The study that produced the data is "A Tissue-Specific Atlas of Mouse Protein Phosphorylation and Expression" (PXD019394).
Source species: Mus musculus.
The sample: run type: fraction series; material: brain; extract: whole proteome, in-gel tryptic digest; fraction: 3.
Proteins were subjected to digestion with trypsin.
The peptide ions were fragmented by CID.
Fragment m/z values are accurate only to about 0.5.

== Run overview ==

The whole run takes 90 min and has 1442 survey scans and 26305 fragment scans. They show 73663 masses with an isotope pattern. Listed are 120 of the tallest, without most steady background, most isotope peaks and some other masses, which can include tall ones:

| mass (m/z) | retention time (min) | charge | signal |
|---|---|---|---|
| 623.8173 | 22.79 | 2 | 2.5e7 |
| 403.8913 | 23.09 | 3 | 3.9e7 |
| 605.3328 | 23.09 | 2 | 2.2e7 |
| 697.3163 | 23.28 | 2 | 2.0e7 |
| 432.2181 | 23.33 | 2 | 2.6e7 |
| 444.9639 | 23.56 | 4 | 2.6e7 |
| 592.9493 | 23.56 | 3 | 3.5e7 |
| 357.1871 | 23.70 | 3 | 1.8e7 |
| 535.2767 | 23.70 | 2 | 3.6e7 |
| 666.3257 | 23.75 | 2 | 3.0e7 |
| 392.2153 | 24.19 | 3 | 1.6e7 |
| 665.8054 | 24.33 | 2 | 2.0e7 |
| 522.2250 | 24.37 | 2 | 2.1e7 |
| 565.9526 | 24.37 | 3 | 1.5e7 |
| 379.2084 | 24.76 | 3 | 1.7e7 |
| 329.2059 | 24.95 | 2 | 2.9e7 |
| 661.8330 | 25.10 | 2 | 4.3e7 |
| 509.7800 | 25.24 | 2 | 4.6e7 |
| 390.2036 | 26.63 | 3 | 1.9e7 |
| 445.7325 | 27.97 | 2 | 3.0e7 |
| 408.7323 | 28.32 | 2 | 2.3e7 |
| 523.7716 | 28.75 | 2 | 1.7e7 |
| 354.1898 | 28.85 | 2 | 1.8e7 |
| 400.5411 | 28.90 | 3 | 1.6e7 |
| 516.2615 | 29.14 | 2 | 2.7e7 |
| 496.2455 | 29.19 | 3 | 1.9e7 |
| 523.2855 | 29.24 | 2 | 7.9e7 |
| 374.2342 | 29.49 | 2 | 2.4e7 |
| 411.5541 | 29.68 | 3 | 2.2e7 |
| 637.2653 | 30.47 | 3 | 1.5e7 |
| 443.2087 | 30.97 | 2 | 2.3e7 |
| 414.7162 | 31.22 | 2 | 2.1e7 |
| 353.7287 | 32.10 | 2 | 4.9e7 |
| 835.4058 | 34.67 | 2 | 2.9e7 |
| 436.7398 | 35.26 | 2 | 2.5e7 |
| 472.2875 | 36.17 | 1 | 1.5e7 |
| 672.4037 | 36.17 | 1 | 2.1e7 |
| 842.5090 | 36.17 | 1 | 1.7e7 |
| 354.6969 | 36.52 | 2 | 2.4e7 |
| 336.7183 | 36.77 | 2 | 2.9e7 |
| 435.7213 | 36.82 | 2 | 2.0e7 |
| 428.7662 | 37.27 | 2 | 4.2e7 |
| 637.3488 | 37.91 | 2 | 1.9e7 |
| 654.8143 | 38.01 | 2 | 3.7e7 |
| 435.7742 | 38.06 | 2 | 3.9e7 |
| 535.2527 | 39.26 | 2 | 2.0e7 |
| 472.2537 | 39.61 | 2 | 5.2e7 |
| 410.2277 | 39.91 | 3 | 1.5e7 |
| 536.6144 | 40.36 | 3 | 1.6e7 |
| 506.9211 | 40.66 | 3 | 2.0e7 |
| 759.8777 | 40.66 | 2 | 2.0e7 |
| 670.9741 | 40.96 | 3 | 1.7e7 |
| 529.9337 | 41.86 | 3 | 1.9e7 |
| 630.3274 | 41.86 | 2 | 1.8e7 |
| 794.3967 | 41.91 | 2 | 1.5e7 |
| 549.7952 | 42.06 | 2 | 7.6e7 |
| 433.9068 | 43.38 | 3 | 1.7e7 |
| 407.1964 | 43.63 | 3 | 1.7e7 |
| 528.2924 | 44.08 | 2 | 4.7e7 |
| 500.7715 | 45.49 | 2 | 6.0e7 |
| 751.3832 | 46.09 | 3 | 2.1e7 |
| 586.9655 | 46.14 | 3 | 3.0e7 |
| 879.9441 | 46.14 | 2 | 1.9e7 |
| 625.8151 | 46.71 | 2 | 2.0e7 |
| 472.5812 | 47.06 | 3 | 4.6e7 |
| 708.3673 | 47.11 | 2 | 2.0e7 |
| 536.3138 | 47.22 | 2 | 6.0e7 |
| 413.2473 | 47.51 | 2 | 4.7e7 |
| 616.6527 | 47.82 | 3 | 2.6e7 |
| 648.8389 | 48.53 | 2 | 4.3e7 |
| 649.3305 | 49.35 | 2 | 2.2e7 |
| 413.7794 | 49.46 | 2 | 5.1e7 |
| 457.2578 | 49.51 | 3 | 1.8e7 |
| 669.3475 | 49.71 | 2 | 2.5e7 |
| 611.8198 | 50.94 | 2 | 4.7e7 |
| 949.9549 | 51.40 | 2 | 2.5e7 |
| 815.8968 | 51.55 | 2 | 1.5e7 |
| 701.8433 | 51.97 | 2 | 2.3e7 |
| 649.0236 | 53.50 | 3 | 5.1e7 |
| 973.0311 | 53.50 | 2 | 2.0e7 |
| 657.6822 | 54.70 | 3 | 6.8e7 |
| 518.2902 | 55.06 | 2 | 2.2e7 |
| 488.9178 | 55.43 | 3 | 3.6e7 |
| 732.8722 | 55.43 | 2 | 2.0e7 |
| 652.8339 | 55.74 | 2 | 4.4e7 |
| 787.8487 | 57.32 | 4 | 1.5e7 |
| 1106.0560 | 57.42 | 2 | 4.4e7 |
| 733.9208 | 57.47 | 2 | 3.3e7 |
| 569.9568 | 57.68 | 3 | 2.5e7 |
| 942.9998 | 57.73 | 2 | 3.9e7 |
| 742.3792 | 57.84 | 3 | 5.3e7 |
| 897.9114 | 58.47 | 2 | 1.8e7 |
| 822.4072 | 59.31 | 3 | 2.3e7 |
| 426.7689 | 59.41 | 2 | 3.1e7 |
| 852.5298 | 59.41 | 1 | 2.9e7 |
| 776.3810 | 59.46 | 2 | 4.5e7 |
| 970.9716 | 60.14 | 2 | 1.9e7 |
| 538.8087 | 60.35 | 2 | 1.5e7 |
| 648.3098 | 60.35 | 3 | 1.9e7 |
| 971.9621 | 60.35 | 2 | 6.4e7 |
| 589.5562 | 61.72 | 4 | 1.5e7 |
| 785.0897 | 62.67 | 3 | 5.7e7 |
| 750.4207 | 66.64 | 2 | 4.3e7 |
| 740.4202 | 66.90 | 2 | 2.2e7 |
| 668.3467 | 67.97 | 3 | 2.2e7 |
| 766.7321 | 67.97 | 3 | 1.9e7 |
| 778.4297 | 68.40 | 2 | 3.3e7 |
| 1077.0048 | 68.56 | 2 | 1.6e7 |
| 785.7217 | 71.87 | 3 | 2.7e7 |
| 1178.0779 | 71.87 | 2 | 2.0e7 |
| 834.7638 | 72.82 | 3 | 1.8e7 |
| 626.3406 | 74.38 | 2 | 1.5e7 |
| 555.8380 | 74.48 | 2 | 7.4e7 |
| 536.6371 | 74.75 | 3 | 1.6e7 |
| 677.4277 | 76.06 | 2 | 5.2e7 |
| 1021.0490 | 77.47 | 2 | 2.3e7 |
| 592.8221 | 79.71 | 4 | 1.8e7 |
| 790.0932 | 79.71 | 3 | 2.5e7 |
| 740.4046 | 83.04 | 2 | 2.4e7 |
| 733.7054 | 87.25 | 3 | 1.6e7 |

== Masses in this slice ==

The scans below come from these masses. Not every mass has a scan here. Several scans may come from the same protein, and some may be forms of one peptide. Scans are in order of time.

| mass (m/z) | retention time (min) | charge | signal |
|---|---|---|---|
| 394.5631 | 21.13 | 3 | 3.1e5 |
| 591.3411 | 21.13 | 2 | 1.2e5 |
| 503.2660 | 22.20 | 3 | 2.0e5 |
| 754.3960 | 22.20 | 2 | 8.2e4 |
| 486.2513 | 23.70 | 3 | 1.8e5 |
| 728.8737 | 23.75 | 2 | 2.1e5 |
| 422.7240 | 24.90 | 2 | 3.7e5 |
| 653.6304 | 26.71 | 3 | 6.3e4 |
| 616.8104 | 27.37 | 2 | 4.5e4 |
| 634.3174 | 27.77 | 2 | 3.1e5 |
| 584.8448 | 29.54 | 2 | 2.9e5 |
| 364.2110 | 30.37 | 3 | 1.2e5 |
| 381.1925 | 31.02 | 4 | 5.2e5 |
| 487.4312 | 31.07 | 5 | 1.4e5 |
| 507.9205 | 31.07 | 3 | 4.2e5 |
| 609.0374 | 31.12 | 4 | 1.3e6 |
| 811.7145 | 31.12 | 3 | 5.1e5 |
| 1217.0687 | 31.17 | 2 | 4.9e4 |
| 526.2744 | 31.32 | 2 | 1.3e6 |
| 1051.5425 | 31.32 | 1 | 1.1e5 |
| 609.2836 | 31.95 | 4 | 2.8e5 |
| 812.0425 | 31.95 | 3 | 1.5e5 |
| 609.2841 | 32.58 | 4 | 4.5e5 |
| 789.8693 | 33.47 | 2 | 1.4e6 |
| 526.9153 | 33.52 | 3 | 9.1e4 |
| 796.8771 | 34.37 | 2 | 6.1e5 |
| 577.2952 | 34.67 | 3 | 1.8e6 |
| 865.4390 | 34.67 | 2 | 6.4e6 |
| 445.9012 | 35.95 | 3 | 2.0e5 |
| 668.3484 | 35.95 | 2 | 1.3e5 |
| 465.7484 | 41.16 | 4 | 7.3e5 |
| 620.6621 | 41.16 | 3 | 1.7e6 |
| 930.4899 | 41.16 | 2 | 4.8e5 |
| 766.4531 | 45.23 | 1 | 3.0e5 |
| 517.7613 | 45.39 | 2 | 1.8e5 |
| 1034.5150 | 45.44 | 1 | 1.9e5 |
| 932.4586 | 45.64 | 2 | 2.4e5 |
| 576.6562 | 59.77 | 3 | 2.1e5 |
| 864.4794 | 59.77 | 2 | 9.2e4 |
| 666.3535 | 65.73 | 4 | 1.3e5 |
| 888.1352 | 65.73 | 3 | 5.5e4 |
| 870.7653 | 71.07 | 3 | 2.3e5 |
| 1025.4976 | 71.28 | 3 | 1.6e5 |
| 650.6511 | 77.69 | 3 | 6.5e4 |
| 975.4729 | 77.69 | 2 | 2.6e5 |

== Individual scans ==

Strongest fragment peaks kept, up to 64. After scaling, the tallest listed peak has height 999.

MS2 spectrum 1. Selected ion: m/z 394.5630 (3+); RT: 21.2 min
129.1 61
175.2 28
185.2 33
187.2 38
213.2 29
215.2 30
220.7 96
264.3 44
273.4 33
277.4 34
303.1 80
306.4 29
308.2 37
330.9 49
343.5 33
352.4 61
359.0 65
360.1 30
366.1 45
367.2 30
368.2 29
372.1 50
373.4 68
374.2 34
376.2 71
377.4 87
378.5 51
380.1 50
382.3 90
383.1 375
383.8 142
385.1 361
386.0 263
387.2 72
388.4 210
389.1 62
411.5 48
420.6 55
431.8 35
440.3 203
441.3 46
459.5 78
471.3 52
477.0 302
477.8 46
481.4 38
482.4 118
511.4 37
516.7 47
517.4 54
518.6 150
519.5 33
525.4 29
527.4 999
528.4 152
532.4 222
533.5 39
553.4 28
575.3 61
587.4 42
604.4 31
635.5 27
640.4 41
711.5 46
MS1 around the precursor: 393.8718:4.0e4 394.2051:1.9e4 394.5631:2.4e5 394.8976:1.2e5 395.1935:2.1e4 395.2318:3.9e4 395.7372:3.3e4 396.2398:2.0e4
Best candidate: KTLQASLHQR
Certainty: near certain, 99%
Fragment ions: 527.4: y9++, 477.0: y8++, 440.3: y3 or b8++, 518.6: y9-H2O++, 220.7: y3++, 303.1: y2, 471.3: b4, 711.5: y6, 640.4: y5, 175.2: y1, 553.4: y4

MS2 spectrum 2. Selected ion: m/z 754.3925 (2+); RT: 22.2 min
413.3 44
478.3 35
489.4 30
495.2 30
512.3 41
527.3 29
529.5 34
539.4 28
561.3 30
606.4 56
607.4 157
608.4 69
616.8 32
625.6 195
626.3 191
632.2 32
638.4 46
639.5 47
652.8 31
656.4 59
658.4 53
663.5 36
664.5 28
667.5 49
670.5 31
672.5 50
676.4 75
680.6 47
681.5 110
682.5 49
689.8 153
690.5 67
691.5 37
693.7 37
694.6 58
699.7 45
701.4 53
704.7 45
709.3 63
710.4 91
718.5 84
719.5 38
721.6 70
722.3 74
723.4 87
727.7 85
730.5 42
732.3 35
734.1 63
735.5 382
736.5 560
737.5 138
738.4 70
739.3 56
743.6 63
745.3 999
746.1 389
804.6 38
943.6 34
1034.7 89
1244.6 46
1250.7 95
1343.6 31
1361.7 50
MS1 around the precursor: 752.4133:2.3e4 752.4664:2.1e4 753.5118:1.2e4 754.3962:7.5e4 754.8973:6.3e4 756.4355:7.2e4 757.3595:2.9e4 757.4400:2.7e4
Best candidate: EKSETEKETSLVK
Certainty: near certain, 98%
Fragment ions: 745.3: p-H2O++, 626.3: y11++, 689.8: y12++, 1250.7: y11, 1034.7: y9, 658.4: y6-H2O, 1244.6: b11-H2O, 804.6: y7, 1343.6: b12-H2O

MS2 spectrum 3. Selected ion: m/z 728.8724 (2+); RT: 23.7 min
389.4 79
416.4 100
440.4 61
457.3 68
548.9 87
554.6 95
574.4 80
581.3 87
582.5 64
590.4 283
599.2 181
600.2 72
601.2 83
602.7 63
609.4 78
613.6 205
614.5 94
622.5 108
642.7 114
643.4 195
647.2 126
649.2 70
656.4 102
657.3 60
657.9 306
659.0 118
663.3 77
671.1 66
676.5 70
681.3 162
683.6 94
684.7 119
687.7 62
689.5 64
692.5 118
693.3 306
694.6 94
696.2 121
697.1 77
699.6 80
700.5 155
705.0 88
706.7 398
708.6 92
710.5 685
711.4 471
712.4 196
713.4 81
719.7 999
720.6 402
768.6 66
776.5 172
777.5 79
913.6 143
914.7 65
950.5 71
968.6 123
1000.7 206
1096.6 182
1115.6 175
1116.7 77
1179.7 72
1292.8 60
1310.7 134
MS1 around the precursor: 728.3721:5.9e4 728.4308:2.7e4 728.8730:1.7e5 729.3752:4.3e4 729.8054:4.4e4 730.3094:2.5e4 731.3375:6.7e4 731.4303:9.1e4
Best candidate: AAAQDSHSSIQTIK
Certainty: near certain, 99%
Fragment ions: 719.7: p-H2O++, 657.9: y12++, 693.3: y13++, 1000.7: y9, 613.6: y11-H2O++, 1096.6: b11, 1115.6: y10, 776.5: y7, 681.3: b7, 913.6: y8, 1310.7: b13, 968.6: b10, 622.5: y11++, 548.9: b11++, 777.5: y7 isotope, 1116.7: y10 isotope, 663.3: b7-H2O, 1179.7: b12-H2O, 950.5: b10-H2O, 768.6: b8, 914.7: y8 isotope, 689.5: y6, 602.7: y5, 440.4: b5-NH3, 1292.8: b13-H2O

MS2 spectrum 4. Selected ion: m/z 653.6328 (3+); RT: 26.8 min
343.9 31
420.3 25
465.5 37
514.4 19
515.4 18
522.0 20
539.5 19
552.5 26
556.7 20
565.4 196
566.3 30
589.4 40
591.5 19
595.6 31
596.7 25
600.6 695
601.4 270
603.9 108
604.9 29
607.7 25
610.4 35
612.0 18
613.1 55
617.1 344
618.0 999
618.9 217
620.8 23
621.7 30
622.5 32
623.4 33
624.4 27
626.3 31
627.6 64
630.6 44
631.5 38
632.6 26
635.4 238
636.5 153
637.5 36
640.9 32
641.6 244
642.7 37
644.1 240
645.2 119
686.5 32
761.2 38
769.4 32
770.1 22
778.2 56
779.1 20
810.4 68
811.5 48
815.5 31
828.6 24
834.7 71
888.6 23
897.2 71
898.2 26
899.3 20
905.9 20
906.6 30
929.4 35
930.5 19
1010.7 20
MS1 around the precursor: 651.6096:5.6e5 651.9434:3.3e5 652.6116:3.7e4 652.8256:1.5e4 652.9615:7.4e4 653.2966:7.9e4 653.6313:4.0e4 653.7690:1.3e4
Best candidate: EC(+57.02)LGRPDSLNEHEGSEK via the M+2 peak
Certainty: near certain, 98%
Fragment ions: 565.4: y10++, 929.4: y8, 686.5: y6, 420.3: y4, 930.5: y8 isotope

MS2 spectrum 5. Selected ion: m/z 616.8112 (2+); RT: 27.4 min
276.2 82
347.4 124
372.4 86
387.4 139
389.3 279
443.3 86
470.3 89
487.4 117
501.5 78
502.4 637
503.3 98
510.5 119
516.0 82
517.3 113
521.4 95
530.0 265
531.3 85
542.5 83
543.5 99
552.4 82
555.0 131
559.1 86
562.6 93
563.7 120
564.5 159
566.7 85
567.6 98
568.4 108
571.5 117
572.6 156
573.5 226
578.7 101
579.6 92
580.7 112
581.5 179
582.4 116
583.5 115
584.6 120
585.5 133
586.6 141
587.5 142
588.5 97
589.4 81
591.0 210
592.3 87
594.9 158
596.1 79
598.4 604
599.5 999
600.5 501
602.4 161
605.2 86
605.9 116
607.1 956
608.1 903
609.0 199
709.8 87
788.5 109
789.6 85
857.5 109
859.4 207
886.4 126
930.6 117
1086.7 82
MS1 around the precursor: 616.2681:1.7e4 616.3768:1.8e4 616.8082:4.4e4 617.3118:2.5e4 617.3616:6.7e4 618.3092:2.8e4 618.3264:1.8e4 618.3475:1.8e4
Best candidate: SSQAAQELAAEK
Certainty: near certain, 99%
Fragment ions: 530.0: y10++, 573.5: b6 or y11++, 859.4: y8, 886.4: b9, 347.4: y3, 930.6: y9, 788.5: y7, 531.3: y5, 276.2: y2, 1086.7: b11

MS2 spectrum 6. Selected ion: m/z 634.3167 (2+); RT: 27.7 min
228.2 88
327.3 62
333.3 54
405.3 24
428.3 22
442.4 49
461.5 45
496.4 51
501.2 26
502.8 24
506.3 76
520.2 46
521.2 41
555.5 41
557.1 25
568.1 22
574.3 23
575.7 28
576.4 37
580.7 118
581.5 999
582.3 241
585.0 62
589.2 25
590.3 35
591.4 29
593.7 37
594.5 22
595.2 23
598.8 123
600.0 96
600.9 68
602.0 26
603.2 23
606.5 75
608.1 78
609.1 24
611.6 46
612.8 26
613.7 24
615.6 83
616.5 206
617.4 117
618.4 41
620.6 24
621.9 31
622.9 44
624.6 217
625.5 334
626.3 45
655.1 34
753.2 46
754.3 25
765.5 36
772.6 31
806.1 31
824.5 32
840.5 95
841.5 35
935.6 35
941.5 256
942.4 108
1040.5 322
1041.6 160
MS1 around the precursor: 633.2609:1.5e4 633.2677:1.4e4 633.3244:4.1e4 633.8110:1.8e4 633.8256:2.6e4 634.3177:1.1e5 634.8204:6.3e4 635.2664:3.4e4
Best candidate: VQVTSQEYSAR
Certainty: near certain, 99%
Fragment ions: 1040.5: y9, 941.5: y8, 1041.6: y9 isotope, 942.4: y8 isotope, 840.5: y7, 228.2: b2, 327.3: b3, 333.3: y3, 496.4: y4, 841.5: y7 isotope, 935.6: b8, 772.6: b7, 428.3: b4

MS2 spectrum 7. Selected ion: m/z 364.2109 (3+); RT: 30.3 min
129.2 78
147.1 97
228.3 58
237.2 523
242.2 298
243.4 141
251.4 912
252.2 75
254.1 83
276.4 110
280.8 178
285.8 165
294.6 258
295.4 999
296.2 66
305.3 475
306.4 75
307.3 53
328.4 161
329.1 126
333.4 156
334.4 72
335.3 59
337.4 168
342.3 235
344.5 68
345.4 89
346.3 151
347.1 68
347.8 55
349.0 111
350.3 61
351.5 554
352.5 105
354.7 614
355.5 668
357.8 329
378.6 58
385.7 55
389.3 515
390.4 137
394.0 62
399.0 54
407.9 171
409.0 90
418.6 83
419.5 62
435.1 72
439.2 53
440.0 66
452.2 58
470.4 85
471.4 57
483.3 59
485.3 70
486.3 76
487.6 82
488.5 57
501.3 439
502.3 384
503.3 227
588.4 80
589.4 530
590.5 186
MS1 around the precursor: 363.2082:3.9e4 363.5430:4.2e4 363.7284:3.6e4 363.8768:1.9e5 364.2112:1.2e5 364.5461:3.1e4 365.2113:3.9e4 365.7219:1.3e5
Best candidate: GKESVSLLEK via the M+1 peak
Certainty: near certain, 98%
Fragment ions: 295.4: y5++, 251.4: b5++, 351.5: b7++, 589.4: y5, 389.3: y3, 501.3: b5, 357.8: p-H2O+++, 294.6: b6++, 342.3: b7-H2O++, 590.5: y5 isotope, 407.9: b8++, 390.4: y3 isotope, 276.4: y2, 147.1: y1, 588.4: b6

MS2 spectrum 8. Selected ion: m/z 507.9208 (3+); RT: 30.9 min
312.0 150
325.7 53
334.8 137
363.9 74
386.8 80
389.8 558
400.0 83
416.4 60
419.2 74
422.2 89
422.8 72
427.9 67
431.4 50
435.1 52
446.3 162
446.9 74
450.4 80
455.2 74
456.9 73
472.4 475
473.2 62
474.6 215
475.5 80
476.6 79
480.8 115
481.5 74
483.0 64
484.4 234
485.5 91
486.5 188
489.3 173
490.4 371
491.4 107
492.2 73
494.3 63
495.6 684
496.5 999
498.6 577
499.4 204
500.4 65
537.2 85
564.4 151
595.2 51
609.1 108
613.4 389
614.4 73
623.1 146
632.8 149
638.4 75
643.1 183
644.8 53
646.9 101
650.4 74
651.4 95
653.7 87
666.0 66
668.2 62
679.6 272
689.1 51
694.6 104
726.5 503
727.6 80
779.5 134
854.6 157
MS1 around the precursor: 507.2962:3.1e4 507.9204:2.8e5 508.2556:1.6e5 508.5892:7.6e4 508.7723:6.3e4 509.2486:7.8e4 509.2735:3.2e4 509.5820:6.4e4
Best candidate: QEHC(+57.02)IQLESHLK
Certainty: near certain, 99%
Fragment ions: 389.8: b6-H2O++, 726.5: y6, 613.4: y5, 679.6: b11-H2O++, 484.4: y4 or y8++, 854.6: y7, 564.4: y9++, 632.8: y10++, 334.8: b5++, 651.4: b5-NH3, 537.2: b4-H2O, 727.6: y6 isotope, 363.9: y6++, 650.4: b5-H2O, 614.4: y5 isotope, 427.9: y7++

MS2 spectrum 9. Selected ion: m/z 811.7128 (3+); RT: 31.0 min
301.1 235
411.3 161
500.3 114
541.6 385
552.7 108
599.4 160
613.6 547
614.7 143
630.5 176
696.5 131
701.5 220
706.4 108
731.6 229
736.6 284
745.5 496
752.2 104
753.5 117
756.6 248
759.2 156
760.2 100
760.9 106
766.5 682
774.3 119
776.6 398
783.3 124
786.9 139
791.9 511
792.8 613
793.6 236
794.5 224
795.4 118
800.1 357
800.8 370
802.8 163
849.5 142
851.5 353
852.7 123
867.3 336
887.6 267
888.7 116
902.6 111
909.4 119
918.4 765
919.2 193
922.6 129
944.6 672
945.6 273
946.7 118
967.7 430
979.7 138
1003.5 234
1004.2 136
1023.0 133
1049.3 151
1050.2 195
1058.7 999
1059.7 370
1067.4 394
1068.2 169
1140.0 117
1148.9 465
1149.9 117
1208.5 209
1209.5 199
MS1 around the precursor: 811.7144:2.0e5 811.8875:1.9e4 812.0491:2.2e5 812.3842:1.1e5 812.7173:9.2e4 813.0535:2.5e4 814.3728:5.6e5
Best candidate: HYQAVHDAGNDSGHGGEAGLALTR
Certainty: near certain, 99%
Fragment ions: 918.4: y19++, 766.5: y23+++, 944.6: y10, 613.6: y13++, 791.9: y17++, 745.5: b14++, 1148.9: y23++, 967.7: y20++, 1067.4: y22++, 541.6: y11++, 851.5: b7, 867.3: b17++, 736.6: b6 or b14-H2O++, 945.6: y10 isotope, 887.6: y9, 756.6: y16++, 301.1: b2, 1003.5: y21++, 701.5: y7, 1208.5: b11, 1209.5: b11 isotope, 630.5: y6, 802.8: b16++, 411.3: b3-H2O, 599.4: b5, 849.5: y18++, 979.7: b9, 1023.0: b21++, 922.6: b8, 852.7: b7 isotope, 774.3: b15++, 888.7: y9 isotope, 500.3: b4, 902.6: b18++

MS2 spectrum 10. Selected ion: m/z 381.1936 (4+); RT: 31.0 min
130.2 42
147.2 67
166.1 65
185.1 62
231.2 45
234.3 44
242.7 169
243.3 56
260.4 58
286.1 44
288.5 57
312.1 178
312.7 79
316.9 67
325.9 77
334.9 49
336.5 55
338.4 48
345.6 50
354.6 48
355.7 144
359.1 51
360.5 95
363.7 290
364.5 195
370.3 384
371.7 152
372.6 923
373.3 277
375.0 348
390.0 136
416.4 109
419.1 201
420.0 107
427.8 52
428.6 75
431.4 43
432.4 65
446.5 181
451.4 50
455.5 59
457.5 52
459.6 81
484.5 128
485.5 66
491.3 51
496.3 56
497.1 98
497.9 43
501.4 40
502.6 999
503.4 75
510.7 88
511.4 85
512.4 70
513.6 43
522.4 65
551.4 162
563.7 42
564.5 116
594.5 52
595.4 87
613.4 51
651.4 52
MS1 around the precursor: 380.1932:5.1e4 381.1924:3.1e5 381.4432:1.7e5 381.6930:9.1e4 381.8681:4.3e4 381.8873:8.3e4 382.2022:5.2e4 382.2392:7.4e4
Same neutral mass as scan 8, in a different charge state and at about the same time. The peaks in common include scan 8's y5, y6++ and y9++.
Best candidate: QEHC(+57.02)IQLESHLK
Certainty: near certain, 99%
Fragment ions: 363.7: y6++, 484.5: y8++ or y4, 564.5: y9++, 510.7: b8-H2O++, 595.4: y5-H2O, 147.2: y1, 613.4: y5

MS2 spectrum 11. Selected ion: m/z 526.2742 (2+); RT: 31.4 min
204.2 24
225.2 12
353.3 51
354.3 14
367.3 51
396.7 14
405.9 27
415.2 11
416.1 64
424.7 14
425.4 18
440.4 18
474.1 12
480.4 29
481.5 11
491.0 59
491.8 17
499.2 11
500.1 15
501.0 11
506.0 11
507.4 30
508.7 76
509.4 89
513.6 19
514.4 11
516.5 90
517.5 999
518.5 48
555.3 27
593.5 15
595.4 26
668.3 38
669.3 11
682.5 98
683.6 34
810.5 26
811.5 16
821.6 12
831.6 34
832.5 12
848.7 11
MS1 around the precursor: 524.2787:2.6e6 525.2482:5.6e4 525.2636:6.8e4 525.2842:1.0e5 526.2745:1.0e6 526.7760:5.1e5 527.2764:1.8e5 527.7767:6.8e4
Best candidate: QLQSDLYGK
Certainty: near certain, 99%
Fragment ions: 517.5: p-H2O++, 682.5: y6, 353.3: b3-NH3, 367.3: y3, 831.6: b7-NH3, 683.6: y6 isotope, 480.4: y4, 405.9: y7++, 555.3: b5-NH3, 810.5: y7, 595.4: y5, 204.2: y2, 811.5: y7 isotope, 354.3: b3-NH3 isotope, 832.5: b7-NH3 isotope, 481.5: y4 isotope

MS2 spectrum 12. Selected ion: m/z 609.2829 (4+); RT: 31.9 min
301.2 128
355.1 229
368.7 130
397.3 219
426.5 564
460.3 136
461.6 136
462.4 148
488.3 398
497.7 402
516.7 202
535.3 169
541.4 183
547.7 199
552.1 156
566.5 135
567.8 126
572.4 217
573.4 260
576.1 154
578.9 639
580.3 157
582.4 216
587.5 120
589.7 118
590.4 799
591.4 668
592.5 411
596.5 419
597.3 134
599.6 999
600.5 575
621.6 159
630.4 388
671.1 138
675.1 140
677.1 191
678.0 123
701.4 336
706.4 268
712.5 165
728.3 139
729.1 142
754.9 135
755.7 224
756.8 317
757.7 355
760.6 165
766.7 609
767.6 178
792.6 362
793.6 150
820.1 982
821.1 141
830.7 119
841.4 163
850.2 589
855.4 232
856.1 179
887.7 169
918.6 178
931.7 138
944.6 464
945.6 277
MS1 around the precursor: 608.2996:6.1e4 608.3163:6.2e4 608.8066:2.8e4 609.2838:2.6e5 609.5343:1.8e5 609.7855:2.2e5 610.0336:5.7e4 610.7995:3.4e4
Relative to scan 9, the neutral mass is about 0.99 Da heavier. Shared peaks include scan 9's b2, y6, y7, y9, y10, y16++, y19++ and y23+++.
Best candidate: HYQAVHDAGN(+0.98)DSGHGGEAGLALTR
Certainty: very likely, 95%
Fragment ions: 578.9: b17+++, 766.7: y23+++, 850.2: y18++, 426.5: b7++, 944.6: y10, 497.7: b14+++, 630.4: y6, 792.6: y17++, 701.4: y7, 756.8: y16++, 945.6: y10 isotope, 573.4: y5, 918.6: y19++, 887.7: y9, 728.3: y15++, 671.1: y14++, 460.3: y4, 301.2: b2

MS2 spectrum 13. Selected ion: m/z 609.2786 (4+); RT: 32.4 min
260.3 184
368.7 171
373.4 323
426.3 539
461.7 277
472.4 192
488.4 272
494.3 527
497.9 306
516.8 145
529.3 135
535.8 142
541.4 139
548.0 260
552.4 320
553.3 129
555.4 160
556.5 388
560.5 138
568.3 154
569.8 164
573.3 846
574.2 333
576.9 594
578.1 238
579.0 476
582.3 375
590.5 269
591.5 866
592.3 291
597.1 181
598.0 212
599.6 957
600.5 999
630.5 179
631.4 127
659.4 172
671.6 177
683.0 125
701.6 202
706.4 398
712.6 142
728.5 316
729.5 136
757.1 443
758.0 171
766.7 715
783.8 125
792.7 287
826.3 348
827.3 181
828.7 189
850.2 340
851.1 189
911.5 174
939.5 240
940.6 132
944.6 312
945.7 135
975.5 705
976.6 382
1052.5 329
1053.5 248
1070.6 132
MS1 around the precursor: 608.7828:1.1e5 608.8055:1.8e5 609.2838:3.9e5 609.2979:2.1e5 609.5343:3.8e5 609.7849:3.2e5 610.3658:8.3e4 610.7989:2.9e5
Same precursor as scan 12 and at about the same time. Shared peaks include scan 12's y6, y7, y10, y15++, y16++, y17++, y18++ and y23+++.
Best candidate: HYQAVHDAGN(+0.98)DSGHGGEAGLALTR
Certainty: very likely, 85%
Fragment ions: 573.3: y5, 766.7: y23+++, 426.3: b7++, 579.0: b17+++, 757.1: y16++, 850.2: y18++, 574.2: y5 isotope, 728.5: y15++, 944.6: y10, 497.9: b14+++, 792.7: y17++, 548.0: b10++, 701.6: y7, 630.5: y6, 368.7: b6++, 569.8: y12++, 555.4: y5-H2O, 516.8: b15+++, 535.8: b16+++, 541.4: y11++, 945.7: y10 isotope, 683.0: b21+++

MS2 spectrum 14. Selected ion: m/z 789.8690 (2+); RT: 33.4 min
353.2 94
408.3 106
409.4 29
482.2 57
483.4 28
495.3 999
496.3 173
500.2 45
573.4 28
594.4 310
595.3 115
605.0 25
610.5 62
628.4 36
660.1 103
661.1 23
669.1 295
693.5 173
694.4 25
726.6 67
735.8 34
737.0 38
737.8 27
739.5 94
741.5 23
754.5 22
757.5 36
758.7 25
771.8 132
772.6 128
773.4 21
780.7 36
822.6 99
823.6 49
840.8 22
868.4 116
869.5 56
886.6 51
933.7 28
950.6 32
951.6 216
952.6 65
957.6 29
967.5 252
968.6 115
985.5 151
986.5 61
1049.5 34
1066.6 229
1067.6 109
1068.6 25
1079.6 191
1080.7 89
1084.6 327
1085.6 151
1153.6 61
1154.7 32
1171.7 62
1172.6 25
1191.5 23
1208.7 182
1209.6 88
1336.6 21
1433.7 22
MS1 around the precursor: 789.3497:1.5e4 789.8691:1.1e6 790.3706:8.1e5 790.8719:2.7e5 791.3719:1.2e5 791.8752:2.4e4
Best candidate: ELQEQEEVVSC(+57.02)TK
Certainty: near certain, 99%
Fragment ions: 495.3: y4, 1084.6: b9, 594.4: y5, 669.1: y11++, 967.5: b8-H2O, 1066.6: b9-H2O, 951.6: y8, 1079.6: y9, 1208.7: y10, 496.3: y4 isotope, 693.5: y6, 1085.6: b9 isotope, 985.5: b8, 868.4: b7-H2O, 968.6: b8-H2O isotope, 595.3: y5 isotope, 408.3: y3, 822.6: y7, 353.2: b3-H2O, 739.5: b6-H2O, 1080.7: y9 isotope, 1209.6: y10 isotope, 952.6: y8 isotope, 1171.7: b10, 610.5: b5-H2O, 986.5: b8 isotope, 1153.6: b10-H2O, 482.2: b4-H2O, 886.6: b7, 823.6: y7 isotope, 500.2: b4, 628.4: b5, 757.5: b6, 957.6: a8, 409.4: y3 isotope, 1172.6: b10 isotope, 694.4: y6 isotope, 605.0: y10++, 1191.5: y10-NH3

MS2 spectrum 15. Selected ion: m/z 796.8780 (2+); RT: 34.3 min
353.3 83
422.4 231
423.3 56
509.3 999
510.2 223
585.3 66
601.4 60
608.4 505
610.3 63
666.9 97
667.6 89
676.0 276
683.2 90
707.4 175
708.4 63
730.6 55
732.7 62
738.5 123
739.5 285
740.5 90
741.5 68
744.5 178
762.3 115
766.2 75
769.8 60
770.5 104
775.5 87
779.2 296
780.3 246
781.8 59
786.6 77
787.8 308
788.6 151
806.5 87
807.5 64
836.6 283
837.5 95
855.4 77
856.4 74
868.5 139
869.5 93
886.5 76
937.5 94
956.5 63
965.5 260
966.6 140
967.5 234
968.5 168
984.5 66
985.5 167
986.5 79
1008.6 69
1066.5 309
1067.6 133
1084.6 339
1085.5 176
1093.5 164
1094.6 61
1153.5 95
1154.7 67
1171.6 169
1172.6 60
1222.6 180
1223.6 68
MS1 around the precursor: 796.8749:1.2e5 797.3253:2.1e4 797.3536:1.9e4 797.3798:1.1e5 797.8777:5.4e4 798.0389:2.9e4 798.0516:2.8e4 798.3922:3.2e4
Against scan 14, this peptide measures about 14.02 Da heavier. The peaks in common include scan 14's b7, b8, b9 and b10. Shifted by that mass: that scan's y3 to 422.4, y4 to 509.3, y5 to 608.4, y6 to 707.4, y7 to 836.6.
Best candidate: ELQEQEEVVSC(+71.04)TK
Certainty: likely, 70%
Fragment ions: 509.3: y4, 608.4: y5, 1084.6: b9, 1066.5: b9-H2O, 787.8: p-H2O++, 836.6: y7, 676.0: y11++, 965.5: y8, 967.5: b8-H2O, 422.4: y3, 510.2: y4 isotope, 1222.6: y10, 1085.5: b9 isotope, 707.4: y6, 1171.6: b10, 968.5: b8-H2O isotope, 985.5: b8, 1093.5: y9, 966.6: y8 isotope, 868.5: b7-H2O, 1067.6: b9-H2O isotope, 837.5: y7 isotope, 1153.5: b10-H2O, 869.5: b7-H2O isotope, 986.5: b8 isotope, 886.5: b7, 1223.6: y10 isotope, 1154.7: b10-H2O isotope, 708.4: y6 isotope, 610.3: b5-H2O, 1094.6: y9 isotope, 1172.6: b10 isotope, 423.3: y3 isotope

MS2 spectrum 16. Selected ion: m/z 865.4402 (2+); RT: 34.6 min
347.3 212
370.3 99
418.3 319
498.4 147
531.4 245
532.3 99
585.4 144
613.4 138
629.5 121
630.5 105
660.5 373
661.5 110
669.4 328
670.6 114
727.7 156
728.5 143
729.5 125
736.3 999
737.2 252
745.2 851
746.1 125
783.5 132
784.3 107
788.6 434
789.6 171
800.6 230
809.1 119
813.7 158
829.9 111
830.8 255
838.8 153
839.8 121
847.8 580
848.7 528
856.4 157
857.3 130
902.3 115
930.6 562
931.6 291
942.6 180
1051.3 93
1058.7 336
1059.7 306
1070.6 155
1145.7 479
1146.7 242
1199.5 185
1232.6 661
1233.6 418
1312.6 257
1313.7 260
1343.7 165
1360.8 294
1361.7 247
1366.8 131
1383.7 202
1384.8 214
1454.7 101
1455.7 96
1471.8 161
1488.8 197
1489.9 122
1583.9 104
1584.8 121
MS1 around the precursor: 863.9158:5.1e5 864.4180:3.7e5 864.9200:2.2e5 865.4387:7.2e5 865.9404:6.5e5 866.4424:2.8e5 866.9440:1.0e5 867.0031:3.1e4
Relative to scan 5, this peptide measures about 497.26 Da heavier. Shared peaks include scan 5's y3, y5, y7 and y9. Shifted by that mass: that scan's b9 to 1383.7 (b13 here), b11 to 1583.9 (b15 here).
Best candidate: LQQQSSQAAQELAAEK
Certainty: near certain, 99%
Fragment ions: 745.2: y14++, 1232.6: y12, 930.6: y9, 1145.7: y11, 788.6: y7, 1233.6: y12 isotope, 660.5: y6, 1058.7: y10, 418.3: y4, 1360.8: y13, 931.6: y9 isotope, 1313.7: b12 isotope, 1312.6: b12, 1361.7: y13 isotope, 531.4: y5, 1146.7: y11 isotope, 800.6: b7, 1384.8: b13 isotope, 347.3: y3, 1383.7: b13, 1488.8: y14, 1199.5: b11, 942.6: b9, 789.6: y7 isotope, 1343.7: y13-NH3, 1471.8: y14-NH3, 856.4: p-H2O++, 1070.6: b10, 498.4: b4, 585.4: b5, 783.5: b7-NH3, 1366.8: b13-NH3, 1489.9: y14 isotope, 1584.8: b15 isotope, 809.1: y15++, 661.5: y6 isotope, 1583.9: b15, 1454.7: b14, 532.3: y5 isotope, 370.3: b3, 1455.7: b14 isotope

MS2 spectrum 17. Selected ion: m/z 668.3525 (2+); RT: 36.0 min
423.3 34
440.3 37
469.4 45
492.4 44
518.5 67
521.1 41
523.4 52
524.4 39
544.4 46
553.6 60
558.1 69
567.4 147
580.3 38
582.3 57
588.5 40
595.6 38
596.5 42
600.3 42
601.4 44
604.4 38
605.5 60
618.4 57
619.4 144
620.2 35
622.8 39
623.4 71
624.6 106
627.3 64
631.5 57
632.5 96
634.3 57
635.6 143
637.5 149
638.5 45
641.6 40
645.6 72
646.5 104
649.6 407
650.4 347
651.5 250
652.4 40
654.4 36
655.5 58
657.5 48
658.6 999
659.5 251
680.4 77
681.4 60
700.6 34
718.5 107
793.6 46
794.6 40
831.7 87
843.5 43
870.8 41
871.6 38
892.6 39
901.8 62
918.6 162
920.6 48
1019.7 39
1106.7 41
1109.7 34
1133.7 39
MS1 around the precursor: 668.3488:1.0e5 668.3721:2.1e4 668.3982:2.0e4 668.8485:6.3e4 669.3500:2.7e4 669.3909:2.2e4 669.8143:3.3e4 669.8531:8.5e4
Best candidate: TTNTSLVTSFHK
Certainty: very likely, 90%
Fragment ions: 918.6: y8, 567.4: y10++, 619.4: y5, 718.5: y6, 831.7: y7, 518.5: y4, 618.4: b6, 1019.7: y9, 1133.7: y10, 620.2: y5 isotope

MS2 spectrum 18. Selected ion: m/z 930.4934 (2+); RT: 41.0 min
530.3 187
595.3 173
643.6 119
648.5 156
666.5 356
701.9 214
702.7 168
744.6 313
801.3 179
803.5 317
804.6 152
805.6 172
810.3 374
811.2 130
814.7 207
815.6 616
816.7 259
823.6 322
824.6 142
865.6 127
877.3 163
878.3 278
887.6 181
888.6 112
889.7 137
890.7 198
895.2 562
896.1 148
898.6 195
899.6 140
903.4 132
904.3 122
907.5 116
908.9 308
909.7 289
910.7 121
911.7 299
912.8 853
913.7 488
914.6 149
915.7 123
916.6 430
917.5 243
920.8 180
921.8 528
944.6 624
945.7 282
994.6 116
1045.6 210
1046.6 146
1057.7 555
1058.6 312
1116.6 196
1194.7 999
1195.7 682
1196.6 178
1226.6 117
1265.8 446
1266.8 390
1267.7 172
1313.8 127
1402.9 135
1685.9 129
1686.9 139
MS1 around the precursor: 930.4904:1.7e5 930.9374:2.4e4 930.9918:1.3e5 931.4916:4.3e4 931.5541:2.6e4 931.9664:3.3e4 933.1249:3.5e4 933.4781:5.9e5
Best candidate: LQSEHAHLEATINQLR
Certainty: near certain, 99%
Fragment ions: 1194.7: y10, 1195.7: y10 isotope, 944.6: y8, 815.6: y7, 1057.7: y9, 921.8: p-H2O++, 1265.8: y11, 916.6: b8, 1266.8: y11 isotope, 810.3: y14++, 666.5: b6, 803.5: b7, 744.6: y6, 1058.6: y9 isotope, 945.7: y8 isotope, 816.7: y7 isotope, 917.5: b8 isotope, 701.9: y12++, 1045.6: b9, 1116.6: b10, 530.3: y4, 595.3: b5, 648.5: b6-H2O, 804.6: b7 isotope, 1046.6: b9 isotope, 1686.9: b15 isotope, 1402.9: y12, 1685.9: b15, 1313.8: b12-NH3, 643.6: y5

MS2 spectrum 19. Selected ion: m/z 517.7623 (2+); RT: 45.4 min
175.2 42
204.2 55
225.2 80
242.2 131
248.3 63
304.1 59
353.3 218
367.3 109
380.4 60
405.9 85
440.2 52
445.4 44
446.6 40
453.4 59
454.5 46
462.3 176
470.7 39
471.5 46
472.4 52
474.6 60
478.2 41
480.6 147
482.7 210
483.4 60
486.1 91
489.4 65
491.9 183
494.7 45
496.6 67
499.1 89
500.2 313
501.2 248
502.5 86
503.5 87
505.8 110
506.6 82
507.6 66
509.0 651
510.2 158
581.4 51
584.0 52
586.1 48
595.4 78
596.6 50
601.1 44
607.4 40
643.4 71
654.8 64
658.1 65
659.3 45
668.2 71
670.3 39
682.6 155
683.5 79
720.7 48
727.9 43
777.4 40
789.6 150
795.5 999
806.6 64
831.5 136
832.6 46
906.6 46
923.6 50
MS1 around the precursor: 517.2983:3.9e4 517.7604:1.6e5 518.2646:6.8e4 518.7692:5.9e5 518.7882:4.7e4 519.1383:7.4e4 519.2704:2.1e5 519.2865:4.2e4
Against scan 11, this peptide measures about 17.02 Da lighter. The peaks in common include scan 11's y2, y3, y5, y6 and y7++.
Best candidate: (-17.03)-QLQSDLYGK
Certainty: near certain, 99%
Fragment ions: 509.0: p-H2O++, 353.3: b3, 462.3: y8++ or y4-H2O, 682.6: y6, 831.5: b7, 367.3: y3, 405.9: y7++, 225.2: b2, 683.5: y6 isotope, 595.4: y5, 204.2: y2, 923.6: y8, 832.6: b7 isotope, 906.6: y8-NH3

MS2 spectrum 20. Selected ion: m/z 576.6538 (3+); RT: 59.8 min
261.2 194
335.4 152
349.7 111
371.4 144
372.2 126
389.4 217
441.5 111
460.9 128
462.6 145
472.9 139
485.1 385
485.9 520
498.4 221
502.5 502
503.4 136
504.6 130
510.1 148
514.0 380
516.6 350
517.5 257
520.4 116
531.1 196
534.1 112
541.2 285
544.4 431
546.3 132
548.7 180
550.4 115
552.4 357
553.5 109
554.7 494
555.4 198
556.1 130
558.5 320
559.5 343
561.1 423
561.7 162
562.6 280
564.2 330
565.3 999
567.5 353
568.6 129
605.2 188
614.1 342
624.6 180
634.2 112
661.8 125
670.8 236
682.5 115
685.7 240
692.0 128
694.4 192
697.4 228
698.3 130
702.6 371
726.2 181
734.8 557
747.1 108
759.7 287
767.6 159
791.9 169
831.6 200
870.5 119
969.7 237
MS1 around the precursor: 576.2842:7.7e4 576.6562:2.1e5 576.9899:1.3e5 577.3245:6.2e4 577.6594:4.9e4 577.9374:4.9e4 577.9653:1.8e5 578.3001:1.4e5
Best candidate: LKENLVSLEEALQNK
Certainty: near certain, 99%
Fragment ions: 734.8: b13++, 502.5: y4, 514.0: b9++, 702.6: y6, 516.6: y9++, 614.1: b11++, 697.4: b6, 389.4: y3, 831.6: y7, 555.4: y5-H2O, 261.2: y2, 791.9: b14++, 371.4: b3 or y3-H2O, 472.9: y8++, 503.4: y4 isotope, 698.3: b6 isotope

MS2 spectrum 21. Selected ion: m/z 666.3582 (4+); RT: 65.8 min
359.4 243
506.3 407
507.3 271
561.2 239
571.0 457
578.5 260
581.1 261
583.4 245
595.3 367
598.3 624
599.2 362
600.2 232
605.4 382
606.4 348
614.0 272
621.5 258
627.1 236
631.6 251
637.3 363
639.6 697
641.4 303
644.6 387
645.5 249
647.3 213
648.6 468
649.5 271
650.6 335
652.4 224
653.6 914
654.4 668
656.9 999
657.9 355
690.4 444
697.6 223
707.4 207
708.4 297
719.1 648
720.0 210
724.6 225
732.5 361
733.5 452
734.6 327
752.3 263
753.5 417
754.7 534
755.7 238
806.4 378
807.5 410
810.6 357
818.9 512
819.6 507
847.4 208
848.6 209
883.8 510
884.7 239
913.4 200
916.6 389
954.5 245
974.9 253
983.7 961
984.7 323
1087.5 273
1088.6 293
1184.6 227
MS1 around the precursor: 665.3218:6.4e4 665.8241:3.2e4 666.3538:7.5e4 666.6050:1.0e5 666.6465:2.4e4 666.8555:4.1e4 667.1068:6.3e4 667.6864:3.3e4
Against scan 20, this peptide measures about 934.46 Da heavier. Shared peaks include scan 20's b6 and b11++. Shifted by that mass, divided by the ion's charge: that scan's y9++ to 983.7 (y17++ here).
Best candidate: LKENLVSLEEALQNKDNEFTSIK
Certainty: very likely, 90%
Fragment ions: 983.7: y17++, 719.1: y12++, 598.3: b5, 754.7: y13++, 818.9: y14++, 883.8: y15++, 571.0: b15+++, 595.3: y5, 614.0: b11++, 578.5: b10++, 627.1: y16+++, 724.6: y6, 697.6: b6, 647.3: b17+++, 707.4: y6-NH3, 913.4: b16++

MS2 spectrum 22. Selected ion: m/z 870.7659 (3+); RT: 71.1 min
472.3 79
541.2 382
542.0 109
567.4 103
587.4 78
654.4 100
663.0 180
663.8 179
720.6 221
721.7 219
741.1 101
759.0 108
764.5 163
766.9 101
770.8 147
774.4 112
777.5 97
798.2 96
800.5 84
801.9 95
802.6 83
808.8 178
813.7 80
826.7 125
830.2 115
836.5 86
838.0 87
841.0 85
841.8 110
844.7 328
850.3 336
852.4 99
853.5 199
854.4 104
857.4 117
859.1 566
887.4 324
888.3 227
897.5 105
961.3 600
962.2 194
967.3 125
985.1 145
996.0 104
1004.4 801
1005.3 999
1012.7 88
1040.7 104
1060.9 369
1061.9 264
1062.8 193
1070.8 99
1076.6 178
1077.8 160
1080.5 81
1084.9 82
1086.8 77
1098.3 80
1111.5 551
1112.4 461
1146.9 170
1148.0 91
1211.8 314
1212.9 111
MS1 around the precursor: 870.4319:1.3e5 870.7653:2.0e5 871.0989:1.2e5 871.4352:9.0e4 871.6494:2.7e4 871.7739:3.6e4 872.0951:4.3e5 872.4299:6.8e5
Best candidate: unknown

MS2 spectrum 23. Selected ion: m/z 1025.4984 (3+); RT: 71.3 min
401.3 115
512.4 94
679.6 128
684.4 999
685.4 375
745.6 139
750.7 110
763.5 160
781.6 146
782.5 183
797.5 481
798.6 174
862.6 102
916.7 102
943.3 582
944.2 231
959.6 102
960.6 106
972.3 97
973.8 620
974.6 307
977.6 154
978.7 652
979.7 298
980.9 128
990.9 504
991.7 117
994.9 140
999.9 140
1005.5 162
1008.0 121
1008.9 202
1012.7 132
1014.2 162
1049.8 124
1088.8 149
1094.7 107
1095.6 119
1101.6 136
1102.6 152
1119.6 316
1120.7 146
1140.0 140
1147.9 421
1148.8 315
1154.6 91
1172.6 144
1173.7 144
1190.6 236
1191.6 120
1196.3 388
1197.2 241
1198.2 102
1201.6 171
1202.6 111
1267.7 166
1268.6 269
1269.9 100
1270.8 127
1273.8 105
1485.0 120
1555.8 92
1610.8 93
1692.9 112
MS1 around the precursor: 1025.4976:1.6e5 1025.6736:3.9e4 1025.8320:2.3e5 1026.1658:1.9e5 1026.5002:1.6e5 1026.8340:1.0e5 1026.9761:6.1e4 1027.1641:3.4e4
Best candidate: TSSFLSSAPVAAAPELYGAC(+57.02)APELPGEPER
Certainty: very likely, 90%
Fragment ions: 684.4: y6, 978.7: y18++, 943.3: y17++, 990.9: b20++, 797.5: y7, 1147.9: y22++, 1196.3: b24++, 685.4: y6 isotope, 1119.6: b12, 1190.6: b13, 798.6: y7 isotope, 1014.2: y19++, 977.6: b10, 1120.7: b12 isotope, 781.6: b8, 1172.6: b13-H2O, 1140.0: b23++, 1101.6: b12-H2O, 1049.8: y20++, 1191.6: b13 isotope, 401.3: y3, 1692.9: b17, 1094.7: y10, 512.4: y9++ or y4-H2O

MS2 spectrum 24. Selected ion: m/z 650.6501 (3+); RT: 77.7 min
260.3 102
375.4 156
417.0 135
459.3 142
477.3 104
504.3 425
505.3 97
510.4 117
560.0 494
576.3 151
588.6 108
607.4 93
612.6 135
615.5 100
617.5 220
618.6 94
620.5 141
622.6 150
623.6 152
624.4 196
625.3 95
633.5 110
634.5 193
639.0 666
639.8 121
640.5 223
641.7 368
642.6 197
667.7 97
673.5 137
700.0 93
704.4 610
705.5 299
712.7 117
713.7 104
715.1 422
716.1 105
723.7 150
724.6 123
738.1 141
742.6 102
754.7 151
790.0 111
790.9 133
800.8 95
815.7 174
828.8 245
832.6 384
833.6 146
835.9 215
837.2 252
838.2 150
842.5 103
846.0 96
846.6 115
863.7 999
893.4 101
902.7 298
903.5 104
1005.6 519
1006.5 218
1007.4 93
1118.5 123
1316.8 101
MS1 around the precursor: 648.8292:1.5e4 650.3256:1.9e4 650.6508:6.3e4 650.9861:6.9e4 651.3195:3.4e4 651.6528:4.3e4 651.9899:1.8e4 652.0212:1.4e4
Best candidate: FESIYSDYLQSIEDIK
Certainty: near certain, 99%
Fragment ions: 704.4: y6, 1005.6: b8, 560.0: b9++, 504.3: y4, 715.1: b12-H2O++, 832.6: y7, 705.5: y6 isotope, 640.5: b5, 617.5: y5, 1006.5: b8 isotope, 375.4: y3, 833.6: y7 isotope, 459.3: b4-H2O, 417.0: y7++, 612.6: y10++, 1118.5: b9, 477.3: b4, 842.5: b7, 260.3: y2, 505.3: y4 isotope, 667.7: b11++, 846.0: b14++, 618.6: y5 isotope

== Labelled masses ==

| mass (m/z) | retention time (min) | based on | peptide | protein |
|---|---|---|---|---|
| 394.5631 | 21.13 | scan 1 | KTLQASLHQR | Eea1 |
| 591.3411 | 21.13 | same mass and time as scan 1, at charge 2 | KTLQASLHQR | Eea1 |
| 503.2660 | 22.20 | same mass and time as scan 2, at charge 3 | EKSETEKETSLVK | Cep170 |
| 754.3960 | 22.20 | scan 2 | EKSETEKETSLVK | Cep170 |
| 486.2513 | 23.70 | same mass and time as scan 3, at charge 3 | AAAQDSHSSIQTIK | Rb1cc1 |
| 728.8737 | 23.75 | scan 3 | AAAQDSHSSIQTIK | Rb1cc1 |
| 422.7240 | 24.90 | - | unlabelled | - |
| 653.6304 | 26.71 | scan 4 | EC(+57.02)LGRPDSLNEHEGSEK via the M+2 peak | Rb1cc1 |
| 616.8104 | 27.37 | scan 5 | SSQAAQELAAEK | Eea1 |
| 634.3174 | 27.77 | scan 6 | VQVTSQEYSAR | Cntn1 |
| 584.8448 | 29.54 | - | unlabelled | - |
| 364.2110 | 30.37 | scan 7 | GKESVSLLEK via the M+1 peak | Eea1 |
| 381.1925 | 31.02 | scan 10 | QEHC(+57.02)IQLESHLK | Eea1 |
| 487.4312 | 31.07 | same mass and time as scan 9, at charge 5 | HYQAVHDAGNDSGHGGEAGLALTR | Eea1 |
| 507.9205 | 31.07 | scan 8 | QEHC(+57.02)IQLESHLK | Eea1 |
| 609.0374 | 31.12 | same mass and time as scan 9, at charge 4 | HYQAVHDAGNDSGHGGEAGLALTR | Eea1 |
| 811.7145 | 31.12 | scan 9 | HYQAVHDAGNDSGHGGEAGLALTR | Eea1 |
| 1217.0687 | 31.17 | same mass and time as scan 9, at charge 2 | HYQAVHDAGNDSGHGGEAGLALTR | Eea1 |
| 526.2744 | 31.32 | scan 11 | QLQSDLYGK | Eea1 |
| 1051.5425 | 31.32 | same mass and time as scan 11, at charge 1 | QLQSDLYGK | Eea1 |
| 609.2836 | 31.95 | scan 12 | HYQAVHDAGN(+0.98)DSGHGGEAGLALTR | Eea1 |
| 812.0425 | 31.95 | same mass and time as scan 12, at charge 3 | HYQAVHDAGN(+0.98)DSGHGGEAGLALTR | Eea1 |
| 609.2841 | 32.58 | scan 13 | HYQAVHDAGN(+0.98)DSGHGGEAGLALTR | Eea1 |
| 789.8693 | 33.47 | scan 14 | ELQEQEEVVSC(+57.02)TK | Eea1 |
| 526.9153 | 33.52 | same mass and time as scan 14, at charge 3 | ELQEQEEVVSC(+57.02)TK | Eea1 |
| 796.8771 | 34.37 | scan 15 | ELQEQEEVVSC(+71.04)TK (uncertain) | Eea1, if the peptide is right |
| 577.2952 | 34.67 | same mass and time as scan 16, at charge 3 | LQQQSSQAAQELAAEK | Eea1 |
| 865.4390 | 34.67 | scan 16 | LQQQSSQAAQELAAEK | Eea1 |
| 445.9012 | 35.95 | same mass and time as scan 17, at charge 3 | TTNTSLVTSFHK | Rb1cc1 |
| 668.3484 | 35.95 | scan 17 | TTNTSLVTSFHK | Rb1cc1 |
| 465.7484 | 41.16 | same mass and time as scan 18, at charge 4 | LQSEHAHLEATINQLR | Eea1 |
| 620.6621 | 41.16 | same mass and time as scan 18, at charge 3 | LQSEHAHLEATINQLR | Eea1 |
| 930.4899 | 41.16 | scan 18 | LQSEHAHLEATINQLR | Eea1 |
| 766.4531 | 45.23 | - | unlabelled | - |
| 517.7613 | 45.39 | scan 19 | (-17.03)-QLQSDLYGK | Eea1 |
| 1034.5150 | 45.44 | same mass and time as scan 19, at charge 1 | (-17.03)-QLQSDLYGK | Eea1 |
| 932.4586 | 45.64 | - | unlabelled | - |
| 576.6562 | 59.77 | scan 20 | LKENLVSLEEALQNK | Rb1cc1 |
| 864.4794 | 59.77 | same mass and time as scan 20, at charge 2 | LKENLVSLEEALQNK | Rb1cc1 |
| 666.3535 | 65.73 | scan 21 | LKENLVSLEEALQNKDNEFTSIK | Rb1cc1 |
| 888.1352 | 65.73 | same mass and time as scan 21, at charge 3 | LKENLVSLEEALQNKDNEFTSIK | Rb1cc1 |
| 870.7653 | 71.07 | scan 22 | unlabelled | - |
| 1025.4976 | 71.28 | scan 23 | TSSFLSSAPVAAAPELYGAC(+57.02)APELPGEPER | Rb1cc1 |
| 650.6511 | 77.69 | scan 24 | FESIYSDYLQSIEDIK | Rb1cc1 |
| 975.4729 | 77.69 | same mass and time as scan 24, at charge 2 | FESIYSDYLQSIEDIK | Rb1cc1 |

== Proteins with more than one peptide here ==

- Scans 1, 5, 7, 8, 9, 10, 11, 12, 13, 14, 16, 18 and 19: 9 peptides of Early endosome antigen 1 (Eea1, Q8BL66). These scans cover residues 59-82, 258-273, 333-342, 535-544, 701-712, 773-785, 996-1011 and 1030-1038 of its 1411 residues. Scan 15 may belong here too.
- Scans 3, 4, 17, 20, 21, 23 and 24: 7 peptides of RB1-inducible coiled-coil protein 1 (Rb1cc1, Q9ESK9). These scans cover residues 171-186, 215-231, 249-260, 802-815, 894-916 and 1390-1419 of its 1588 residues.